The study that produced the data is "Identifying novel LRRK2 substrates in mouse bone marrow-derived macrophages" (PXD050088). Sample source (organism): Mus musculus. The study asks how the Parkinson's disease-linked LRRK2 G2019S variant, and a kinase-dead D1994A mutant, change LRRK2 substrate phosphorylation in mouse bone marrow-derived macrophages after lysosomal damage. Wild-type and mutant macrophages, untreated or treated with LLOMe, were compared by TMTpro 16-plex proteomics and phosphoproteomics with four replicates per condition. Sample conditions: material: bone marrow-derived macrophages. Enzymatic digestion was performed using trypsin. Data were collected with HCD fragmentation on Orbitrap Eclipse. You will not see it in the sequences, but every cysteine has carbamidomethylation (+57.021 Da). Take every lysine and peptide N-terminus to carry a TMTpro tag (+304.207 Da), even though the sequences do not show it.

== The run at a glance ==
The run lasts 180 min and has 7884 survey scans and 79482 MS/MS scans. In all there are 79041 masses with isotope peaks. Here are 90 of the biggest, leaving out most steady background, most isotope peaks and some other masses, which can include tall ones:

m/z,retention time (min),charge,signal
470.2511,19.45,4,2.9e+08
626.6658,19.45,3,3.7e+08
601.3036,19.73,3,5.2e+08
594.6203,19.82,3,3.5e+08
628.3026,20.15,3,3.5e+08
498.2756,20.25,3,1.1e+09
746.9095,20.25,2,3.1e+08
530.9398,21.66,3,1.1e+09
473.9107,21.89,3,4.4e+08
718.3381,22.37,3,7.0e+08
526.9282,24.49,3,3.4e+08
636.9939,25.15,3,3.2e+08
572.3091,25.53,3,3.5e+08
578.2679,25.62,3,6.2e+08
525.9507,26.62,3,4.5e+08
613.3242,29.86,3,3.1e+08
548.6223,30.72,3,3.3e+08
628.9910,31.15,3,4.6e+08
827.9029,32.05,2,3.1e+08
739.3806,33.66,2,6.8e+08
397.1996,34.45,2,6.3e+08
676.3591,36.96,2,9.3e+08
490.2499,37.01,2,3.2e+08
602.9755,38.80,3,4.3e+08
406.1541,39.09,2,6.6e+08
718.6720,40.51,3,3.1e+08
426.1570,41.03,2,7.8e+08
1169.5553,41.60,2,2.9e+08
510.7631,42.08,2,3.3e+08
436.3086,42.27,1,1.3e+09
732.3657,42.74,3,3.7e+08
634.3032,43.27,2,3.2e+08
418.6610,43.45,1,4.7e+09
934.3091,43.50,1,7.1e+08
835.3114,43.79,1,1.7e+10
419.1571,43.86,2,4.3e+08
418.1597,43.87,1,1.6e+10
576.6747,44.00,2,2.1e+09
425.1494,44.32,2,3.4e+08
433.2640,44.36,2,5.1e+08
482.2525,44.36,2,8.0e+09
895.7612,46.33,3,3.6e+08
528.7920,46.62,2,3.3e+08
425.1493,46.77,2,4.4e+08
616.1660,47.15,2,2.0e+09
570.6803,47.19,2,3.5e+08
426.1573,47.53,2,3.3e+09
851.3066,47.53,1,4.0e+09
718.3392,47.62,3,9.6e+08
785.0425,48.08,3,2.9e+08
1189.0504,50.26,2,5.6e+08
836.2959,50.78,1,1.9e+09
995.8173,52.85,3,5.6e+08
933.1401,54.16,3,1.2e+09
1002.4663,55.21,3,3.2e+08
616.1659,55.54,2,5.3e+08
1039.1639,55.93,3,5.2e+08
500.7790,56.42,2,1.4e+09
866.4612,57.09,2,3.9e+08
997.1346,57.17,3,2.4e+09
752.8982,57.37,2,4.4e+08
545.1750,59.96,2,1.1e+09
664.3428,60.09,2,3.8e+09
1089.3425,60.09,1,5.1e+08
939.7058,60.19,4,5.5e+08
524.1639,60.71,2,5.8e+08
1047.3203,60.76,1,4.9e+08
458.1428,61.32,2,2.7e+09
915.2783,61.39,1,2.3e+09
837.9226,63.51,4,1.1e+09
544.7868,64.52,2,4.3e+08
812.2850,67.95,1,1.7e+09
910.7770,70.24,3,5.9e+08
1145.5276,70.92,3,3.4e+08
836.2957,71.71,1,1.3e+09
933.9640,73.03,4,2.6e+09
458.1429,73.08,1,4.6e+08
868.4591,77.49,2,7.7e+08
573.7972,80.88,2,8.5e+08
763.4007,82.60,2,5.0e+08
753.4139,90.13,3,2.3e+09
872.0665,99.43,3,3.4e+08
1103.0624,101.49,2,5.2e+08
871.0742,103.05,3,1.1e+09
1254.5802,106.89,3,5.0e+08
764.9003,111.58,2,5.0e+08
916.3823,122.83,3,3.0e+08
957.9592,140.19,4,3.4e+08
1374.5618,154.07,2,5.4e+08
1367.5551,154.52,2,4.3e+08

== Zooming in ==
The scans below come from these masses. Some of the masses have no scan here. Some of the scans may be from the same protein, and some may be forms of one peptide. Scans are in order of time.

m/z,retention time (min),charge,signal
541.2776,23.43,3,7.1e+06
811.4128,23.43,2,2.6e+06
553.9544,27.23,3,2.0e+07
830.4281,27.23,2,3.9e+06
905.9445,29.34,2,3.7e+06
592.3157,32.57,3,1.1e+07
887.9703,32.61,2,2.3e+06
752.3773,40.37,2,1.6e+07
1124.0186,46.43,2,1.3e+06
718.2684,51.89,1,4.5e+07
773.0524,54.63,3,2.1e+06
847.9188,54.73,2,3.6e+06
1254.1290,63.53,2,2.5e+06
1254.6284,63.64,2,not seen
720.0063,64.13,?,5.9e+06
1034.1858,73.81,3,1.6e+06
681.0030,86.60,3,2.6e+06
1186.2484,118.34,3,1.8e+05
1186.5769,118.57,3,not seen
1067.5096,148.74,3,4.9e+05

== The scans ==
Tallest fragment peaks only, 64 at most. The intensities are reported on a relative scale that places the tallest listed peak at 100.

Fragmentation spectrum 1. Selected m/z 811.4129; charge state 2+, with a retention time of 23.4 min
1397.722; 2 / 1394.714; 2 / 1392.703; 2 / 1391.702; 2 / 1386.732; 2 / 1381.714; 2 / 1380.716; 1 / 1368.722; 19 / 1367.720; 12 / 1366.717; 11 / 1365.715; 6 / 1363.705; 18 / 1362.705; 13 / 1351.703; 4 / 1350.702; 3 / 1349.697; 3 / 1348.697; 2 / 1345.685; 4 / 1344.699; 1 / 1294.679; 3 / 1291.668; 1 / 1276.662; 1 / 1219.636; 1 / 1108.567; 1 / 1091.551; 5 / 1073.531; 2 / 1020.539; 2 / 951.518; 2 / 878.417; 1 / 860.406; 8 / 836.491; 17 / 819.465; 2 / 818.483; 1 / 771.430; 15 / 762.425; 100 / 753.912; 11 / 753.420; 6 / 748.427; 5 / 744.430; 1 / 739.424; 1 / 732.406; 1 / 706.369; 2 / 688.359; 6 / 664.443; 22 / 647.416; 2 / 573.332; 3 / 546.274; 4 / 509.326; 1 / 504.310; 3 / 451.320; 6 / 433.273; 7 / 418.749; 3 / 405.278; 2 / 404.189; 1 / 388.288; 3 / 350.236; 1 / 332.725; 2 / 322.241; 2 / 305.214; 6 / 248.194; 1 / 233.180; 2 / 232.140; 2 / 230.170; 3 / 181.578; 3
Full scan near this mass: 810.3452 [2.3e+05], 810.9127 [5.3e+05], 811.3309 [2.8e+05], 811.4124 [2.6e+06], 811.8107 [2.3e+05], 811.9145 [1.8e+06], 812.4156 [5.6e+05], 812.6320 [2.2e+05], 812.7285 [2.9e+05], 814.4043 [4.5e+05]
ID: QAS(ph)DGDGRK (very strong)
Marked peaks: 305.214 tag ion; 405.278 a1; 418.749 y5 2+; 433.273 b1; 451.320 y1; 504.310 b2; 573.332 b3-H3PO4; 647.416 y3-NH3; 664.443 y3; 688.359 b4-H3PO4; 762.425 parent-H3PO4 2+; 818.483 y5-H2O; 819.465 y5-NH3; 836.491 y5; 860.406 b6-H3PO4; 951.518 y6; 1020.539 y7-H3PO4; 1073.531 b8-H3PO4

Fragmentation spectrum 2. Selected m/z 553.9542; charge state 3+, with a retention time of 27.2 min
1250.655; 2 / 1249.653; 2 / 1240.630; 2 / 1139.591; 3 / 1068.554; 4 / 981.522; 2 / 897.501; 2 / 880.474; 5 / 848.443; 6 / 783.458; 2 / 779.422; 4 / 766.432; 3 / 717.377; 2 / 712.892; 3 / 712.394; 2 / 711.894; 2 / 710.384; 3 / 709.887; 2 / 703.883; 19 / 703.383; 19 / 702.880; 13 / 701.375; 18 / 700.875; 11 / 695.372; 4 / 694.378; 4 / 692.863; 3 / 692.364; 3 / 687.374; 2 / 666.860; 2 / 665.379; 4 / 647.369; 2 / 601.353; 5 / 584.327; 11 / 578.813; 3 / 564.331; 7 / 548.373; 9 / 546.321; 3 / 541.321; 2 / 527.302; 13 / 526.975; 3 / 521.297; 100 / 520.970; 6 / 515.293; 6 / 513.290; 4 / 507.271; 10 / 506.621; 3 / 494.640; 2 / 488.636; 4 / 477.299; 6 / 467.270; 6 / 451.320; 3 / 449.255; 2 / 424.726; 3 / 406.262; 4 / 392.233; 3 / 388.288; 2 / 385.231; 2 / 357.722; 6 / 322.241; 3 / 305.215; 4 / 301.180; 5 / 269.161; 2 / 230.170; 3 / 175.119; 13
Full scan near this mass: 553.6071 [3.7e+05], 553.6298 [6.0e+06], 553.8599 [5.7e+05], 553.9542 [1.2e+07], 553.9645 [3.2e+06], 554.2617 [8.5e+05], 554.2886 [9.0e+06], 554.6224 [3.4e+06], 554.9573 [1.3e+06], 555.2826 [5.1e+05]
ID: TASTNS(ph)IAQARR (very strong)
Marked peaks: 175.119 y1; 301.180 y5 2+; 305.215 tag ion; 357.722 y6 2+; 385.231 y3-NH3; 392.233 y7-H3PO4 2+; 406.262 b1; 449.255 y8-H3PO4 2+; 477.299 b2; 513.290 y4-NH3; 521.297 parent-H3PO4 3+; 546.321 b3-H2O; 564.331 b3; 578.813 y11-H3PO4 2+; 584.327 y5-NH3; 601.353 y5; 647.369 b4-H2O; 665.379 b4; 694.378 b11-H3PO4 2+; 779.422 b5; 783.458 y7-H3PO4; 848.443 b6-H3PO4; 897.501 y8-H3PO4

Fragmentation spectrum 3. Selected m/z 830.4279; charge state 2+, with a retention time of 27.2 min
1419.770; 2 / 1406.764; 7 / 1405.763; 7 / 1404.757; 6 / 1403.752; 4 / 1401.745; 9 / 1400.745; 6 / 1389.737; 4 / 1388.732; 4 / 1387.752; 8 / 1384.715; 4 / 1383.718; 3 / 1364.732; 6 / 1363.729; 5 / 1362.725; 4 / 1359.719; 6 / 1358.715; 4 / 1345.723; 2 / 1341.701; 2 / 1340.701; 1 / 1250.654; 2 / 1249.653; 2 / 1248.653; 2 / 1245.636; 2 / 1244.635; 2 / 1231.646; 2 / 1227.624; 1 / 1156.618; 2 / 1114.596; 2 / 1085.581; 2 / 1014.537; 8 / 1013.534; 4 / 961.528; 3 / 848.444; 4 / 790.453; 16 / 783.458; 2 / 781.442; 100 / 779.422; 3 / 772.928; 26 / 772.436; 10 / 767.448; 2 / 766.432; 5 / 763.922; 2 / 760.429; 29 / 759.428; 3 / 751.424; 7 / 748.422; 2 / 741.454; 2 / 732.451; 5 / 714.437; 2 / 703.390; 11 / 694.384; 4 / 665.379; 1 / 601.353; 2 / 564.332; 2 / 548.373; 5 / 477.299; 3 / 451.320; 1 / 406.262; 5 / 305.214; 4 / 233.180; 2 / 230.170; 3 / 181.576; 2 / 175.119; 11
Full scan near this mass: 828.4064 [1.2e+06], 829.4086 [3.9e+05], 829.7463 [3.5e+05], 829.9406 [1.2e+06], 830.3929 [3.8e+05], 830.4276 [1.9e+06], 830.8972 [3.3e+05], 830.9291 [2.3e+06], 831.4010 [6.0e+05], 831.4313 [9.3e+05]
Same neutral mass as scan 2, at another charge and at about the same time. Recurring here: scan 2's b1, b2, b3, b4, b5, y1 and y5.
ID: TASTNS(ph)IAQARR (very strong)
Marked peaks: 175.119 y1; 305.214 tag ion; 406.262 b1; 477.299 b2; 564.332 b3; 601.353 y5; 665.379 b4; 694.384 b11-H3PO4 2+; 714.437 y6; 751.424 a5; 779.422 b5; 781.442 parent-H3PO4 2+; 783.458 y7-H3PO4; 848.444 b6-H3PO4; 961.528 b7-H3PO4; 1085.581 y10-H3PO4; 1156.618 y11-H3PO4; 1387.752 b11-H3PO4

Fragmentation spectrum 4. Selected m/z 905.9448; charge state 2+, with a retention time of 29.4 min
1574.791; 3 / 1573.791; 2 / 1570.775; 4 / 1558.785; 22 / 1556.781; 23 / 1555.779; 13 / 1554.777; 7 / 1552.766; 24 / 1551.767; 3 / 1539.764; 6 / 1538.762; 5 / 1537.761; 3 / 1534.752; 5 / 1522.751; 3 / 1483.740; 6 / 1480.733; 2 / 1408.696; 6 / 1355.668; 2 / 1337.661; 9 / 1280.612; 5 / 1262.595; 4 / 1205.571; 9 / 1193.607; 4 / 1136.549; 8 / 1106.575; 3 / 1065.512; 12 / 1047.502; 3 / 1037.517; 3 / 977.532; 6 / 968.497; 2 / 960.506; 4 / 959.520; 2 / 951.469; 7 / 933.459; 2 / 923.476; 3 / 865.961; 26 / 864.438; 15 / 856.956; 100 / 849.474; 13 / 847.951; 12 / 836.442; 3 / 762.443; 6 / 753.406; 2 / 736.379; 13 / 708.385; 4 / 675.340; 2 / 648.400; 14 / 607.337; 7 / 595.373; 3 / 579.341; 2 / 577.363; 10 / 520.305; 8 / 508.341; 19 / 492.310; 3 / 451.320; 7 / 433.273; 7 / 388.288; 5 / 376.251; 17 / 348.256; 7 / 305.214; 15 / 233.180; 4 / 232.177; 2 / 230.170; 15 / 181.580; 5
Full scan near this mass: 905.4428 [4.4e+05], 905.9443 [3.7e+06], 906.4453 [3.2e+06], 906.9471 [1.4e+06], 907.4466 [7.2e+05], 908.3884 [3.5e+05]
ID: AGSSEQSNAS(ph)GK (very strong)
Marked peaks: 305.214 tag ion; 348.256 a1; 376.251 b1; 433.273 b2; 451.320 y1; 492.310 a3; 508.341 y2; 520.305 b3; 577.363 y3-H3PO4; 579.341 a4; 607.337 b4; 648.400 y4-H3PO4; 675.340 y3; 708.385 a5; 736.379 b5; 762.443 y5-H3PO4; 836.442 a6; 849.474 y6-H3PO4; 856.956 parent-H3PO4 2+; 864.438 b6; 923.476 a7; 933.459 b7-H2O; 951.469 b7; 977.532 y7-H3PO4; 1037.517 a8; 1047.502 b8-H2O; 1065.512 b8; 1106.575 y8-H3PO4; 1136.549 b9; 1193.607 y9-H3PO4; 1205.571 b10-H3PO4; 1262.595 b11-H3PO4; 1337.661 y11-H3PO4

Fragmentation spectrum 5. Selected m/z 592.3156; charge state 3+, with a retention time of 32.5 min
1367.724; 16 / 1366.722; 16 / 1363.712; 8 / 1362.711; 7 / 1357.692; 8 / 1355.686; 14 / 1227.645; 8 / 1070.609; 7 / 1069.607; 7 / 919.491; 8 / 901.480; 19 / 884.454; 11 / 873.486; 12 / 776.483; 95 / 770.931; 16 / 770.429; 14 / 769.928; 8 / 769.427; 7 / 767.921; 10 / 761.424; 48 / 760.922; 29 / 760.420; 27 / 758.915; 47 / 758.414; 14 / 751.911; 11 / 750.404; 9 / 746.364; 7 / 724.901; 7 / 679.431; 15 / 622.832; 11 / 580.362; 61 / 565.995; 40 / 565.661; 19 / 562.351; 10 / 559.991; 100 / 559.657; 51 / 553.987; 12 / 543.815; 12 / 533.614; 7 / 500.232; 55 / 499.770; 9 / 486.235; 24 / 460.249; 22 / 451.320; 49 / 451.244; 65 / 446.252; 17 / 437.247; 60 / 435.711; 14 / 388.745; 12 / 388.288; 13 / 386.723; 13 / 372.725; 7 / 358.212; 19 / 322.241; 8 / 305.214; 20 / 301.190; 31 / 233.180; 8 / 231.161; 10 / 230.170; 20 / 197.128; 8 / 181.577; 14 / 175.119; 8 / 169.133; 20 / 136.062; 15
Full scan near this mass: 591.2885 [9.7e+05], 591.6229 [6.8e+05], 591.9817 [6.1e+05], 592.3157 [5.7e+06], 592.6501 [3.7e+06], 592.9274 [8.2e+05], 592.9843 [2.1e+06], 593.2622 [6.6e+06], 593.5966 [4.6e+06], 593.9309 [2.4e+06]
ID: RAS(ph)NGEPVEK (very strong)
Marked peaks: 231.161 b1 2+; 301.190 b3-H3PO4 2+; 305.214 tag ion; 358.212 b4-H3PO4 2+; 386.723 b5-H3PO4 2+; 388.745 y4 2+; 435.711 b5 2+; 451.244 b6-H3PO4 2+; 451.320 y1; 499.770 b7-H3PO4 2+; 500.232 b6 2+; 559.657 parent-H3PO4 3+; 559.991 parent-H3PO4 3+ iso1; 562.351 y2-H2O; 580.362 y2; 679.431 y3; 776.483 y4; 901.480 b6-H3PO4

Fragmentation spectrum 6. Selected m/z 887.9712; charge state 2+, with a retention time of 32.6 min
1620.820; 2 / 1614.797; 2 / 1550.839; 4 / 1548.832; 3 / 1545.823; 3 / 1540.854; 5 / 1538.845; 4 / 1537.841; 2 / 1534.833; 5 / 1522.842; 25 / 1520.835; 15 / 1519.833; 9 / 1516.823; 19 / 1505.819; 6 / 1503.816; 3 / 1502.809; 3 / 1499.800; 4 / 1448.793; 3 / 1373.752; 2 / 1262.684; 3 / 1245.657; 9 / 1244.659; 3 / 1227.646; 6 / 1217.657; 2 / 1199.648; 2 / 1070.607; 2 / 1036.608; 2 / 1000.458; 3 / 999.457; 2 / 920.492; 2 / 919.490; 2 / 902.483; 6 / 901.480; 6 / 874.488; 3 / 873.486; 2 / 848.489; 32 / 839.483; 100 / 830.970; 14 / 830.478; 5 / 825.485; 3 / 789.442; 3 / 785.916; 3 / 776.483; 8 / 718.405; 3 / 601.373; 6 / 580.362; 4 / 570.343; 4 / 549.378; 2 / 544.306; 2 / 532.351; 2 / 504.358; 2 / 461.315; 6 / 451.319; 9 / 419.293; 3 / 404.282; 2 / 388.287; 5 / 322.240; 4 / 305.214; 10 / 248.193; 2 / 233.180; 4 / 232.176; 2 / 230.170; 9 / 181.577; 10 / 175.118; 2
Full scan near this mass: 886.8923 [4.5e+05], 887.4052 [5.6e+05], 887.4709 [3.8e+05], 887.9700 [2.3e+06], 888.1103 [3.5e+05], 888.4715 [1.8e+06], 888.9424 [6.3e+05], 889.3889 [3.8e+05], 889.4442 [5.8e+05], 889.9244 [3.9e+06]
Same neutral mass as scan 5, at another charge and at about the same time. Shared peaks include that scan's y1, y2 and y4.
ID: RAS(ph)NGEPVEK (strong)
Marked peaks: 305.214 tag ion; 451.319 y1; 461.315 b1; 504.358 a2; 532.351 b2; 580.362 y2; 601.373 b3-H3PO4; 776.483 y4; 901.480 b6-H3PO4; 902.483 b6-H3PO4 iso1; 999.457 b6

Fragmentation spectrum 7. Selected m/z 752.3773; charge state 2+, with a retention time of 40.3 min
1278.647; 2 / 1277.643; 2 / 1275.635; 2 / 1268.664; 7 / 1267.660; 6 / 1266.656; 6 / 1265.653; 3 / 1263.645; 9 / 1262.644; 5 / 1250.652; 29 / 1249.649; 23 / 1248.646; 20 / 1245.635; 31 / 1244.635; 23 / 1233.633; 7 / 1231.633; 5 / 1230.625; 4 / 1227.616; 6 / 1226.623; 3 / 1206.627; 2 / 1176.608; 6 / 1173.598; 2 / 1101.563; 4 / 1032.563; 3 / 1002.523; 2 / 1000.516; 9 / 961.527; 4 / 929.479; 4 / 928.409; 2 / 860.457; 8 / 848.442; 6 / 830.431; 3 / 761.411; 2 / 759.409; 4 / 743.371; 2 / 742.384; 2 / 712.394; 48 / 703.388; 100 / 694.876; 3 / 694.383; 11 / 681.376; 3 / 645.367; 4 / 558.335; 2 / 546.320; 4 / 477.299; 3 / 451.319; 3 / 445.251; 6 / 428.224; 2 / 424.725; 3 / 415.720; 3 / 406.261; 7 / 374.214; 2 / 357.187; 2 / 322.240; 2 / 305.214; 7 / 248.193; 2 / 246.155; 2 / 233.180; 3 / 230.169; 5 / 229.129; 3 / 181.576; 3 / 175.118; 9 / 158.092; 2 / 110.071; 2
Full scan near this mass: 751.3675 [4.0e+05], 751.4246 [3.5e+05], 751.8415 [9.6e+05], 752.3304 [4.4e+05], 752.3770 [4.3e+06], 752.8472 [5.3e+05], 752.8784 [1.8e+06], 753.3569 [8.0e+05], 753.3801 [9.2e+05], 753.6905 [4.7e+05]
Compared with scan 2, this peptide measures about 156.10 Da lighter. The peaks in common include that scan's b1, b2 and y1. Moved by the same mass: that scan's y5 to 445.251 (y4 here).
ID: TAS(ph)TNSIAQAR (very strong)
Marked peaks: 158.092 y1-NH3; 175.118 y1; 229.129 y2-NH3; 246.155 y2; 305.214 tag ion; 357.187 y3-NH3; 374.214 y3; 406.261 b1; 428.224 y4-NH3; 445.251 y4; 477.299 b2; 546.320 b3-H3PO4; 558.335 y5; 645.367 y6; 703.388 parent-H3PO4 2+; 742.384 y7-NH3; 743.371 parent-H2O 2+; 759.409 y7; 761.411 b5-H3PO4; 848.442 b6-H3PO4; 860.457 y8; 928.409 b6-H2O; 929.479 y9-H3PO4; 961.527 b7-H3PO4; 1000.516 y10-H3PO4; 1032.563 b8-H3PO4

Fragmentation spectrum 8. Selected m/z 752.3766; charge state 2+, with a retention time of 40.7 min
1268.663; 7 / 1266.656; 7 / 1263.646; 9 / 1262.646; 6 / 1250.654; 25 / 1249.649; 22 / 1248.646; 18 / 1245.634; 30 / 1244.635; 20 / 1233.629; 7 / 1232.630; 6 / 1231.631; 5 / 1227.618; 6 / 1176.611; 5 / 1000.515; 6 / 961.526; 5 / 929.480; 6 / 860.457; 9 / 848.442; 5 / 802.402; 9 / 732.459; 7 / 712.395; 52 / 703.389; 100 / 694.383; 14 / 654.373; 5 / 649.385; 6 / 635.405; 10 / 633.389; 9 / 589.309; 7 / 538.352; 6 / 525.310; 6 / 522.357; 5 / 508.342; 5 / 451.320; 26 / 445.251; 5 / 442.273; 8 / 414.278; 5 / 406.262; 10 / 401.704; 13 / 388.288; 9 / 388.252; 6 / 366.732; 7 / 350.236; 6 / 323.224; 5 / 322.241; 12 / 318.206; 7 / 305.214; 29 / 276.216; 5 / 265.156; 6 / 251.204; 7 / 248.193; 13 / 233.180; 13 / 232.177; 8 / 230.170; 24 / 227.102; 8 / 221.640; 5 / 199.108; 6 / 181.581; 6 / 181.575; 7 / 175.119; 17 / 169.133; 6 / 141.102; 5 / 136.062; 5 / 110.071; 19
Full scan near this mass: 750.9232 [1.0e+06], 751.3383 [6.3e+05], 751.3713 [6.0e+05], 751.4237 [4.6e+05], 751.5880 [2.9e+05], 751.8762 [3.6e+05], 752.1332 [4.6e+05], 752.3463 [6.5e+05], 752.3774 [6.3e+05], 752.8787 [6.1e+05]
Same precursor as scan 7 and at about the same time. Recurring here: that scan's b1, y1, y4 and y8.
ID: TAS(ph)TNSIAQAR (strong) / TASTNS(ph)IAQAR (very weak)
Marked peaks under the best match: 175.119 y1; 305.214 tag ion; 406.262 b1; 445.251 y4; 703.389 parent-H3PO4 2+; 848.442 b6-H3PO4; 860.457 y8; 929.480 y9-H3PO4; 961.526 b7-H3PO4; 1000.515 y10-H3PO4

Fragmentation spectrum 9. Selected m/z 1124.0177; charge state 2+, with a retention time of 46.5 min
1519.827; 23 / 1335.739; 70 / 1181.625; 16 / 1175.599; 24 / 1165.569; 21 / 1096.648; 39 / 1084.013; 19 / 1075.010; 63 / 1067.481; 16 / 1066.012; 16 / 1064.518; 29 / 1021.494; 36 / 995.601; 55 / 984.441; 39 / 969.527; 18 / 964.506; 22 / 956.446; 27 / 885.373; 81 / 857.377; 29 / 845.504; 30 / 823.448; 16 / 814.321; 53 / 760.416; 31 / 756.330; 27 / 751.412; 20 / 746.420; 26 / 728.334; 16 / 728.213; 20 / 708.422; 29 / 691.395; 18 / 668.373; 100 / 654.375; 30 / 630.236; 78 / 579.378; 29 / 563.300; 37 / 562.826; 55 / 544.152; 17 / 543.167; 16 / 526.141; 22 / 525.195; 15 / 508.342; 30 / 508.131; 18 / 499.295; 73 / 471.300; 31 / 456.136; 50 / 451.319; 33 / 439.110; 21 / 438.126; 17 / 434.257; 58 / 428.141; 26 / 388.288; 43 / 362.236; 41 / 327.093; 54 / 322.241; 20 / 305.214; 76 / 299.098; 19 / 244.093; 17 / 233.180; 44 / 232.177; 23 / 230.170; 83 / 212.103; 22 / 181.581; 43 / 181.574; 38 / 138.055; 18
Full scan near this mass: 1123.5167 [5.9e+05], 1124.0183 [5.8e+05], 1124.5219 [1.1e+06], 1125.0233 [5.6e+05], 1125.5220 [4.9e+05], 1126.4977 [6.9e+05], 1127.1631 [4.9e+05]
ID: EEKEPNPSPSDNES(ph) (weak) / EEKEPNPSPS(ph)DNES (very weak)
Marked peaks under the best match: 305.214 tag ion; 434.257 b1; 563.300 b2; 630.236 y6-H3PO4; 691.395 int(EKE); 728.213 y6; 751.412 b8-H2O 2+; 760.416 b8 2+; 814.321 y8-H3PO4; 995.601 b3; 1335.739 b6; 1519.827 b8

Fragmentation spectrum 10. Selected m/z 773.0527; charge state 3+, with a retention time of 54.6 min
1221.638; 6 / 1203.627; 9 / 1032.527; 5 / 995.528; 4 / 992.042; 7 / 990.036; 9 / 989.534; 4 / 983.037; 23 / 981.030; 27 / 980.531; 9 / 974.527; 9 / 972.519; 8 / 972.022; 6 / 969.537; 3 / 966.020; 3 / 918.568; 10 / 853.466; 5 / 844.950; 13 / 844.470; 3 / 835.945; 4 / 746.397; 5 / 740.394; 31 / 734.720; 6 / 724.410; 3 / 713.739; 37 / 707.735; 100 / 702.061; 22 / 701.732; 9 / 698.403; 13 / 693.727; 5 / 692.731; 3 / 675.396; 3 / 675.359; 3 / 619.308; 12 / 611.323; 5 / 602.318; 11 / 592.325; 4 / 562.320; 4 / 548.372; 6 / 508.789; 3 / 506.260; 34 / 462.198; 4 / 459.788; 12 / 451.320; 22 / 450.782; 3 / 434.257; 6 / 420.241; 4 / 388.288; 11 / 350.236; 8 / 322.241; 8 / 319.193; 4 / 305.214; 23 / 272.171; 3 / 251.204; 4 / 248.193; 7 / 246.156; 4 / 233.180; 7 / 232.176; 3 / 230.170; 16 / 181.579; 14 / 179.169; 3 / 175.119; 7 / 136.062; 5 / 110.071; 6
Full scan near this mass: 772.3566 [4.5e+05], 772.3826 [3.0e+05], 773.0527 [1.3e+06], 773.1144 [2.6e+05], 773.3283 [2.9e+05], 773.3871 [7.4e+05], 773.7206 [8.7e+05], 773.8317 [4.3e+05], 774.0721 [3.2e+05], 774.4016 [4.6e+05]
ID: ESALS(ph)RASDES(ph)LRK (weak) / ESALSRAS(ph)DES(ph)LRK (very weak) / ES(ph)ALSRASDES(ph)LRK (very weak)
Marked peaks under the best match: 305.214 tag ion; 434.257 b1; 451.320 y1; 459.788 y5-H3PO4 2+; 592.325 b3; 602.318 b9-H3PO4 2+; 740.394 parent-H3PO4 3+; 918.568 y5-H3PO4; 1203.627 b9-H3PO4

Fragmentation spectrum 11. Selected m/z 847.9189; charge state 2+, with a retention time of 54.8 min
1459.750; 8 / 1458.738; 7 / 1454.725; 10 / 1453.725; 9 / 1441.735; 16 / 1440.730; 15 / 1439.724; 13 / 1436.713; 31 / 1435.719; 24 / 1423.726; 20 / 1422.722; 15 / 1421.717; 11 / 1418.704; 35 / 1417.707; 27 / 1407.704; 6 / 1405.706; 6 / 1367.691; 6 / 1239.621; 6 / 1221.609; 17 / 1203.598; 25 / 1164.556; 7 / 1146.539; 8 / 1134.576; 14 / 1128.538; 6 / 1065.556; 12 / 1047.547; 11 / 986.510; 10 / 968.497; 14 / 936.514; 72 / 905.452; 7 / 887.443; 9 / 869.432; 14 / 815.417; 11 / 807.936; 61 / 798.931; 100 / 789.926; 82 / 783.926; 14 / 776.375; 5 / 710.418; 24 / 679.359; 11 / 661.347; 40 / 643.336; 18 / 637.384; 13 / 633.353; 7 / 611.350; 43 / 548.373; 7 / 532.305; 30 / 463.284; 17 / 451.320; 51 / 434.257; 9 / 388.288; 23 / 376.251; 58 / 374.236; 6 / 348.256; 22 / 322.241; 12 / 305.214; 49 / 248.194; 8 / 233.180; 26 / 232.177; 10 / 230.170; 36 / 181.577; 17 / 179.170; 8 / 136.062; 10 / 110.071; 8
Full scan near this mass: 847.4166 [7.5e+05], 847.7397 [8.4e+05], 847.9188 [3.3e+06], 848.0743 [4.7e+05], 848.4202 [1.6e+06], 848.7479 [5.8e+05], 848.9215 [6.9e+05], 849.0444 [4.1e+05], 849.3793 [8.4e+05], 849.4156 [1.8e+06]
ID: ASS(ph)EPEVCK (very strong)
Marked peaks: 305.214 tag ion; 348.256 a1; 376.251 b1; 451.320 y1; 463.284 b2; 532.305 b3-H3PO4; 611.350 y2; 661.347 b4-H3PO4; 710.418 y3; 798.931 parent-H3PO4 2+; 887.443 b6-H3PO4; 936.514 y5; 986.510 b7-H3PO4; 1047.547 y6-H2O; 1065.556 y6; 1134.576 y7-H3PO4; 1146.539 b8-H3PO4; 1221.609 y8-H3PO4

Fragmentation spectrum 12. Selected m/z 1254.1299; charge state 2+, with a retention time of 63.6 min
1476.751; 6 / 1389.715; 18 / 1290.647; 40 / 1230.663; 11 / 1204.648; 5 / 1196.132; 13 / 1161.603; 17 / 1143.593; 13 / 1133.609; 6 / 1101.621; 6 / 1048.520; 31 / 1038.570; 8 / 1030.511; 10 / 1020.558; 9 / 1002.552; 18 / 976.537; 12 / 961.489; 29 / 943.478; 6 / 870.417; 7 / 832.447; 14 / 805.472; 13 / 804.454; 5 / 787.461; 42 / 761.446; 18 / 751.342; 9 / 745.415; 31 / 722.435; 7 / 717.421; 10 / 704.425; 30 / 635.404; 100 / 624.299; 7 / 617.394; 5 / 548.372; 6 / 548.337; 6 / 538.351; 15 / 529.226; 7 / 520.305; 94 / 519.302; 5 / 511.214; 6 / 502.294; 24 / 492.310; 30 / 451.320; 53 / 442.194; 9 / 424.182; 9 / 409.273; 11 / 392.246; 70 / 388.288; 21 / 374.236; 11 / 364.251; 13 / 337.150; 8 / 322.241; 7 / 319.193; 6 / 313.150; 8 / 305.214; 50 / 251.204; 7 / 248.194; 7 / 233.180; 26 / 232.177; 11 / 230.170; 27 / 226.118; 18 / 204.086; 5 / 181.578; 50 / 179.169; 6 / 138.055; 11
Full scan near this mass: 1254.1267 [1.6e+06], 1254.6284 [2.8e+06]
ID: SQPQSESIEVSQTS(ph)PSK (moderate) / SQPQSESIEVSQT(ph)SPSK (very weak)
Marked peaks under the best match: 226.118 int(QP); 305.214 tag ion; 313.150 int(PQS); 364.251 a1; 392.246 b1; 442.194 int(PQSE); 451.320 y1; 492.310 a2; 502.294 b2-H2O; 520.305 b2; 529.226 int(PQSES); 538.351 y2; 617.394 y3-H2O; 635.404 y3; 704.425 y4-H3PO4; 717.421 a4; 745.415 b4; 804.454 a5; 805.472 y5-H3PO4; 832.447 b5; 943.478 b6-H2O; 961.489 b6; 1020.558 y7-H3PO4; 1030.511 b7-H2O; 1048.520 b7; 1133.609 a8; 1143.593 b8-H2O; 1161.603 b8; 1290.647 b9; 1389.715 b10; 1476.751 b11

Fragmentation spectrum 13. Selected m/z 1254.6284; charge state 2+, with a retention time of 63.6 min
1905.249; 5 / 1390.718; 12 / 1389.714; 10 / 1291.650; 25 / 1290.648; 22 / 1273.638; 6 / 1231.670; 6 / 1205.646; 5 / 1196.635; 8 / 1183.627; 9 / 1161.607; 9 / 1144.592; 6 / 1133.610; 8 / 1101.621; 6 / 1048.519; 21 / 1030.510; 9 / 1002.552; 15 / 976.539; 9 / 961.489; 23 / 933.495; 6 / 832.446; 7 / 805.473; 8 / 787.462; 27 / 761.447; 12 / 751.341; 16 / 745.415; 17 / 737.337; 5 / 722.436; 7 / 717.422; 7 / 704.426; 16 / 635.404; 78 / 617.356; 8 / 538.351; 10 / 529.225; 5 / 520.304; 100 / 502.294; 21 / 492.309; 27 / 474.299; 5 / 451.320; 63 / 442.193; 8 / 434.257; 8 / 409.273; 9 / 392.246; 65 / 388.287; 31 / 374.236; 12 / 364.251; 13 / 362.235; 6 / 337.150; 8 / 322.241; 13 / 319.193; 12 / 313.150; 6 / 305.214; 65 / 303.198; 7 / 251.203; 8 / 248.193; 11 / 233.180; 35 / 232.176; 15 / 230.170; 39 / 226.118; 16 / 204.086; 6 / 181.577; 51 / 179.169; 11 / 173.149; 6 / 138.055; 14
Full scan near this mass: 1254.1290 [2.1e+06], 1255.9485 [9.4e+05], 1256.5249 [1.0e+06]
ID: SQPQSESIEVSQTS(ph)PSK selected as M+1 (weak) / SQPQSESIEVSQT(ph)SPSK selected as M+1 (very weak) / SQPQSESIEVS(ph)QTSPSK selected as M+1 (very weak)
Marked peaks under the best match: 226.118 int(QP); 305.214 tag ion; 313.150 int(PQS); 364.251 a1; 392.246 b1; 442.193 int(PQSE); 451.320 y1; 492.309 a2; 502.294 b2-H2O; 520.304 b2; 529.225 int(PQSES); 538.351 y2; 617.356 b3; 635.404 y3; 704.426 y4-H3PO4; 717.422 a4; 745.415 b4; 805.473 y5-H3PO4; 832.446 b5; 933.495 a6; 961.489 b6; 1030.510 b7-H2O; 1048.519 b7; 1133.610 a8; 1161.607 b8; 1290.648 b9; 1291.650 b9 iso1; 1389.714 b10; 1390.718 b10 iso1

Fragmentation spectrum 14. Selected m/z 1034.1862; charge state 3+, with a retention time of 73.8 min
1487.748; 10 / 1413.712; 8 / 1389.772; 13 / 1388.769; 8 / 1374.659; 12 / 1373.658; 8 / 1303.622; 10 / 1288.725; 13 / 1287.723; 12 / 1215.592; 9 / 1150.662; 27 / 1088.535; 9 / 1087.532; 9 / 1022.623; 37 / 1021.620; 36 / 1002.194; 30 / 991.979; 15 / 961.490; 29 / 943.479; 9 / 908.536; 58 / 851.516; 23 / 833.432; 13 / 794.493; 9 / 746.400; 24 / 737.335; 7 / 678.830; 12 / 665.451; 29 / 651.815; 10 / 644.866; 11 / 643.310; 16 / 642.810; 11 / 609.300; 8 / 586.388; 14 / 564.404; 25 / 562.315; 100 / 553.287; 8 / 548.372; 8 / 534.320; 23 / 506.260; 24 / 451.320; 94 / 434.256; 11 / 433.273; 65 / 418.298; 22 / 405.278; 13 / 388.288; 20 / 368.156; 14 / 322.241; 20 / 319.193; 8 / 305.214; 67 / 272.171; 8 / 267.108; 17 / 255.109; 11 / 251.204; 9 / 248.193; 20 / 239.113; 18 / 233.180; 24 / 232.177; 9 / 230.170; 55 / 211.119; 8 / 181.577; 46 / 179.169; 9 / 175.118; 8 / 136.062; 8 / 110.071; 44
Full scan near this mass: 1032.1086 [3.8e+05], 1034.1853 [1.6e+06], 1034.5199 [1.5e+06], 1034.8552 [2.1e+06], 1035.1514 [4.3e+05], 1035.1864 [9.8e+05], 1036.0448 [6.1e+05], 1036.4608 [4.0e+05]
ID: QEPSSQGS(ph)QSALQTHELGGETLK (weak) / QEPSSQGSQS(ph)ALQTHELGGETLK (very weak)
Marked peaks under the best match: 110.071 H immonium; 211.119 int(TH-CO); 239.113 int(TH); 267.108 int(HE); 305.214 tag ion; 368.156 int(THE); 405.278 a1; 433.273 b1; 451.320 y1; 534.320 a2; 562.315 b2; 564.404 y2; 665.451 y3; 746.400 b4; 794.493 y4; 833.432 b5; 851.516 y5; 908.536 y6; 943.479 b6-H2O; 961.490 b6; 1021.620 y7; 1022.623 y7 iso1; 1087.532 b8-H3PO4; 1088.535 b8-H3PO4 iso1; 1150.662 y8; 1215.592 b9-H3PO4; 1287.723 y9; 1288.725 y9 iso1; 1373.658 b11-H3PO4; 1374.659 b11-H3PO4 iso1; 1388.769 y10; 1389.772 y10 iso1

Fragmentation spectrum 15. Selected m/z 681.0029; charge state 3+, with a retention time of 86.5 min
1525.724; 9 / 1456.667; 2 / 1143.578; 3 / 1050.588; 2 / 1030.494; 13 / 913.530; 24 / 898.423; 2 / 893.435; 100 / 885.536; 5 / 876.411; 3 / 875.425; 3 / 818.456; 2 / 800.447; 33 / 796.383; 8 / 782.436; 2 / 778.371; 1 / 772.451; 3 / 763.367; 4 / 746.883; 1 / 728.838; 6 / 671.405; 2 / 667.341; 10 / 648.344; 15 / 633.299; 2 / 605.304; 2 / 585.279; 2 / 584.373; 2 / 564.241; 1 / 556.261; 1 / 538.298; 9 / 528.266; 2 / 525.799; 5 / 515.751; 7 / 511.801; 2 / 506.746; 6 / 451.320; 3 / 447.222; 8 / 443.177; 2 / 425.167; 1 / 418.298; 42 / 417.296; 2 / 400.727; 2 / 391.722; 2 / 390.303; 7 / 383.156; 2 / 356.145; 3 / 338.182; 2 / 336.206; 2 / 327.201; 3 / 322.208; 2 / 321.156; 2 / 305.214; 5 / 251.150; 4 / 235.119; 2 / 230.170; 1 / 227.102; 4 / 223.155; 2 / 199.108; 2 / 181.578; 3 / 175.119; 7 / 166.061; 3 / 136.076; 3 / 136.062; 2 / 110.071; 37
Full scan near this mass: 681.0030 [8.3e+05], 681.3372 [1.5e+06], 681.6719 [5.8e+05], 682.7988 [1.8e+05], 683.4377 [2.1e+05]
ID: LPS(ph)SEIHPEESLYR (moderate) / LPSS(ph)EIHPEESLYR (very weak)
Marked peaks under the best match: 110.071 H immonium; 136.076 Y immonium; 175.119 y1; 199.108 int(PE-CO); 223.155 int(IH-CO); 227.102 int(PE); 235.119 int(HP); 251.150 int(IH); 305.214 tag ion; 321.156 y2-NH3; 338.182 y2; 356.145 int(PEE); 390.303 a1; 418.298 b1; 443.177 int(PEES); 447.222 y7 2+; 506.746 y8-H2O 2+; 515.751 y8 2+; 525.799 b7-H3PO4 2+; 538.298 y4; 556.261 int(PEESL); 584.373 b3-H3PO4; 648.344 parent-H3PO4 3+; 667.341 y5; 671.405 b4-H3PO4; 746.883 b11-H3PO4 2+; 763.367 y13-H3PO4 2+; 778.371 y6-H2O; 796.383 y6; 800.447 b5-H3PO4; 875.425 y7-H2O; 876.411 y7-NH3; 893.435 y7; 898.423 b5; 913.530 b6-H3PO4; 1030.494 y8; 1050.588 b7-H3PO4; 1143.578 y9; 1525.724 y13-H3PO4

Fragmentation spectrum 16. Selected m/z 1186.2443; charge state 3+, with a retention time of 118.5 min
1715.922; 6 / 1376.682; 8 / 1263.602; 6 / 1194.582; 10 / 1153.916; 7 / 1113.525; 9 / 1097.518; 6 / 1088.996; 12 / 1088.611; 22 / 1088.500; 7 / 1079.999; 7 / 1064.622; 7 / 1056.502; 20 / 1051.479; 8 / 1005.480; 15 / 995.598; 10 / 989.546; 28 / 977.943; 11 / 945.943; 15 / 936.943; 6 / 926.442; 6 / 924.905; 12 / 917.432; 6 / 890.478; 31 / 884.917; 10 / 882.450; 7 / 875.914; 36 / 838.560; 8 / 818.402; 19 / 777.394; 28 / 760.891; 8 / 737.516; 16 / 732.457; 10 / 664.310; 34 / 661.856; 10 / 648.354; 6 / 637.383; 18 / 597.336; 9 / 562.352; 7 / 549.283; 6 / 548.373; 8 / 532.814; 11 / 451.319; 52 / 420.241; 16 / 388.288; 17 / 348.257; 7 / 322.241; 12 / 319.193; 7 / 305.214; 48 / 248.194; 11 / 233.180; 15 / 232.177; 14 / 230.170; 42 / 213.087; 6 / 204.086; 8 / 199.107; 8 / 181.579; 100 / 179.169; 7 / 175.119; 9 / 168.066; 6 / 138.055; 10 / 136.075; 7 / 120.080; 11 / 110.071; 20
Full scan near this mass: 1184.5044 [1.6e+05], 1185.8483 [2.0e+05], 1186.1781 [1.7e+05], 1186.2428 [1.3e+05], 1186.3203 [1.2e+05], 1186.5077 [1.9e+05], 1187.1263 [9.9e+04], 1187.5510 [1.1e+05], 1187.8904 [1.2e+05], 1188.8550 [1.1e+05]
ID: DEDILVVVQNTQDTAHIS(ph)PTDEDGEK (very strong)
Marked peaks: 110.071 H immonium; 305.214 tag ion; 319.193 y3 2+; 420.241 b1; 451.319 y1; 549.283 b2; 562.352 y2-H2O; 637.383 y3; 664.310 b3; 777.394 b4; 890.478 b5; 989.546 b6; 1088.611 b7; 1097.518 y7; 1194.582 y8; 1263.602 y9-H3PO4; 1376.682 y10-H3PO4

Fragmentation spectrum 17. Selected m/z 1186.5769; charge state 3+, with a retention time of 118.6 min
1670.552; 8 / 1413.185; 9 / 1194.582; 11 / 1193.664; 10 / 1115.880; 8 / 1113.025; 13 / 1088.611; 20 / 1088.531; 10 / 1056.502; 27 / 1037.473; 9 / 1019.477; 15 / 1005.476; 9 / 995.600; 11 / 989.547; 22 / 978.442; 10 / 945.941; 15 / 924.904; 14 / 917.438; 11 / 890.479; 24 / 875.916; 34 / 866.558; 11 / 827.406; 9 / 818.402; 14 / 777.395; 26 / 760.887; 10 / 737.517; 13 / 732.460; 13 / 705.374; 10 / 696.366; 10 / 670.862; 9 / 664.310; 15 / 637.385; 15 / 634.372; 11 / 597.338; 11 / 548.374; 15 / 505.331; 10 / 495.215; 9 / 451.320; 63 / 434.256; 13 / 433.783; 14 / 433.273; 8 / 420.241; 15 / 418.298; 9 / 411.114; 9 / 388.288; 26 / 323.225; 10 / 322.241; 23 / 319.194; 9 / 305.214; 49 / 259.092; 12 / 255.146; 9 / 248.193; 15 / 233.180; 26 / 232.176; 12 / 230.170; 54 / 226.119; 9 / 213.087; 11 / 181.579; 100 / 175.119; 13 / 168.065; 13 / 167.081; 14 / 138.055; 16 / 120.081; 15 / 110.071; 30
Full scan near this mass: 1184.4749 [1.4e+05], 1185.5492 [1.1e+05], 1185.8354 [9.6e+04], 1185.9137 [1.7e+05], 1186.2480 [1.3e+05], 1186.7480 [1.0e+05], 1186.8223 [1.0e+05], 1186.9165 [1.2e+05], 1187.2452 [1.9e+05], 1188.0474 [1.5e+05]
ID: DEDILVVVQNTQDTAHIS(ph)PTDEDGEK selected as M+1 (moderate) / DEDILVVVQNT(ph)QDTAHISPTDEDGEK selected as M+1 (very weak) / DEDILVVVQNTQDT(ph)AHISPTDEDGEK selected as M+1 (very weak)
Marked peaks under the best match: 110.071 H immonium; 305.214 tag ion; 319.194 y3 2+; 420.241 b1; 451.320 y1; 637.385 y3; 664.310 b3; 777.395 b4; 890.479 b5; 989.547 b6; 1088.611 b7; 1194.582 y8

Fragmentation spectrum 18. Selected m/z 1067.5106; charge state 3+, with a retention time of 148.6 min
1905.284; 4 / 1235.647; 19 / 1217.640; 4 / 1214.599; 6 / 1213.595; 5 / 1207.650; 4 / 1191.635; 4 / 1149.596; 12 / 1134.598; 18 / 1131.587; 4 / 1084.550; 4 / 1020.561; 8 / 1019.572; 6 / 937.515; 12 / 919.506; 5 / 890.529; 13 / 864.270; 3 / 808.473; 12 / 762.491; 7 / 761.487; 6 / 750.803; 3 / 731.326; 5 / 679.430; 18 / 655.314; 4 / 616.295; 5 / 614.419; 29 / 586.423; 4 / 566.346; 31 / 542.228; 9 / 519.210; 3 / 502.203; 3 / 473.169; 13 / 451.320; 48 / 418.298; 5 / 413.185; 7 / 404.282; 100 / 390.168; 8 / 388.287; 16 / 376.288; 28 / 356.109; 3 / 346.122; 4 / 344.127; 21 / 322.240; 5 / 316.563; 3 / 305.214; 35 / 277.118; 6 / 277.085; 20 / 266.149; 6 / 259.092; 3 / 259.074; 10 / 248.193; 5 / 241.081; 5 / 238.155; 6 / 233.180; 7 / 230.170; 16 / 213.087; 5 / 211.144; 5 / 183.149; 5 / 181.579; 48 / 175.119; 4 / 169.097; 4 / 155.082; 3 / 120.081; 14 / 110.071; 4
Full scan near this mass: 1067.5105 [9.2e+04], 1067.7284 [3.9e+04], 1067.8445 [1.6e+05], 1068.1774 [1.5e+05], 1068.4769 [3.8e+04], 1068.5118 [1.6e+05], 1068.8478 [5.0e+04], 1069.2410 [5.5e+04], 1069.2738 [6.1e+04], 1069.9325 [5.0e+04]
ID: VPIFEEDTPS(ph)VM(ox)EIEM(ox)EELDK (strong) / VPIFEEDT(ph)PSVM(ox)EIEM(ox)EELDK (very weak)
Marked peaks under the best match: 120.081 F immonium; 183.149 int(PI-CO); 211.144 int(PI); 241.081 int(EE-H2O); 259.074 int(M(ox)E-H2O); 259.092 int(EE); 277.085 int(M(ox)E); 277.118 int(FE); 305.214 tag ion; 346.122 int(EDT); 376.288 a1; 390.168 int(M(ox)EI); 404.282 b1; 451.320 y1; 519.210 int(M(ox)EIE); 566.346 y2; 586.423 a3; 614.419 b3; 616.295 int(PIFEE); 679.430 y3; 731.326 int(PIFEED); 761.487 b4; 808.473 y4; 890.529 b5; 919.506 y5-H2O; 937.515 y5; 1019.572 b6; 1084.550 y6; 1134.598 b7; 1149.596 y7-CH4SO; 1207.650 a8; 1213.595 y7; 1214.599 y7 iso1; 1217.640 b8-H2O; 1235.647 b8

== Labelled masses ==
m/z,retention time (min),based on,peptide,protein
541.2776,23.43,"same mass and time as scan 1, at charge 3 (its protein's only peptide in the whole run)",QAS(ph)DGDGRK,Jcad (rests on one peptide)
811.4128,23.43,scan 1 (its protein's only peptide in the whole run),QAS(ph)DGDGRK,Jcad (rests on one peptide)
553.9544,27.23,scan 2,TASTNS(ph)IAQARR,Gng12
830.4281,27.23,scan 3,TASTNS(ph)IAQARR,Gng12
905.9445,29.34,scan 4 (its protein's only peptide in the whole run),AGSSEQSNAS(ph)GK,Tcf25 (rests on one peptide)
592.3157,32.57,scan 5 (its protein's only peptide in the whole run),RAS(ph)NGEPVEK,Mien1 (rests on one peptide)
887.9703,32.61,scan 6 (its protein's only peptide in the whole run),RAS(ph)NGEPVEK,Mien1 (rests on one peptide)
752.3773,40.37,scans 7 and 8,TAS(ph)TNSIAQAR,Gng12
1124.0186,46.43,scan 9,EEKEPNPSPSDNES(ph) (site uncertain),Tmem154
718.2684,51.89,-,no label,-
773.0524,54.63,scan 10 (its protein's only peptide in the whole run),ESALS(ph)RASDES(ph)LRK (site uncertain),Slc20a2 (rests on one peptide)
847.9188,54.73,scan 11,ASS(ph)EPEVCK,Pram1
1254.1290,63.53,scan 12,SQPQSESIEVSQTS(ph)PSK (site uncertain),Pram1
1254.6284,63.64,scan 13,SQPQSESIEVSQTS(ph)PSK selected as M+1 (site uncertain),Pram1
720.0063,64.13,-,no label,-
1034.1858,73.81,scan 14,QEPSSQGS(ph)QSALQTHELGGETLK (site uncertain),Tmem154
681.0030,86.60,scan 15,LPS(ph)SEIHPEESLYR (site uncertain),Tbc1d16
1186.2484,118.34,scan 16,DEDILVVVQNTQDTAHIS(ph)PTDEDGEK,Tbc1d16
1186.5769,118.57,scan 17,DEDILVVVQNTQDTAHIS(ph)PTDEDGEK selected as M+1 (site uncertain),Tbc1d16
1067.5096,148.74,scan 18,VPIFEEDTPS(ph)VM(ox)EIEM(ox)EELDK (site uncertain),Tmem154

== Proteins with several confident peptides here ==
- Scans 2, 3, 7 and 8: 2 peptides of Guanine nucleotide-binding protein G(I)/G(S)/G(O) subunit gamma-12 (Gng12, Q9DAS9). These scans cover residues 5-16 of its 72 residues.
- Scans 9, 14 and 18: 3 peptides of Transmembrane protein 154 (Tmem154, Q8C4Q9). These scans cover residues 106-149 and 168-181 of its 181 residues.
- Scans 11, 12 and 13: 2 peptides of PML-RARA-regulated adapter molecule 1 (Pram1, Q6BCL1). These scans cover residues 226-242 and 330-338 of its 675 residues.
- Scans 15, 16 and 17: 2 peptides of TBC1 domain family, member 16 (Tbc1d16, A2ABG4). These scans cover residues 137-162 and 380-393 of its 766 residues.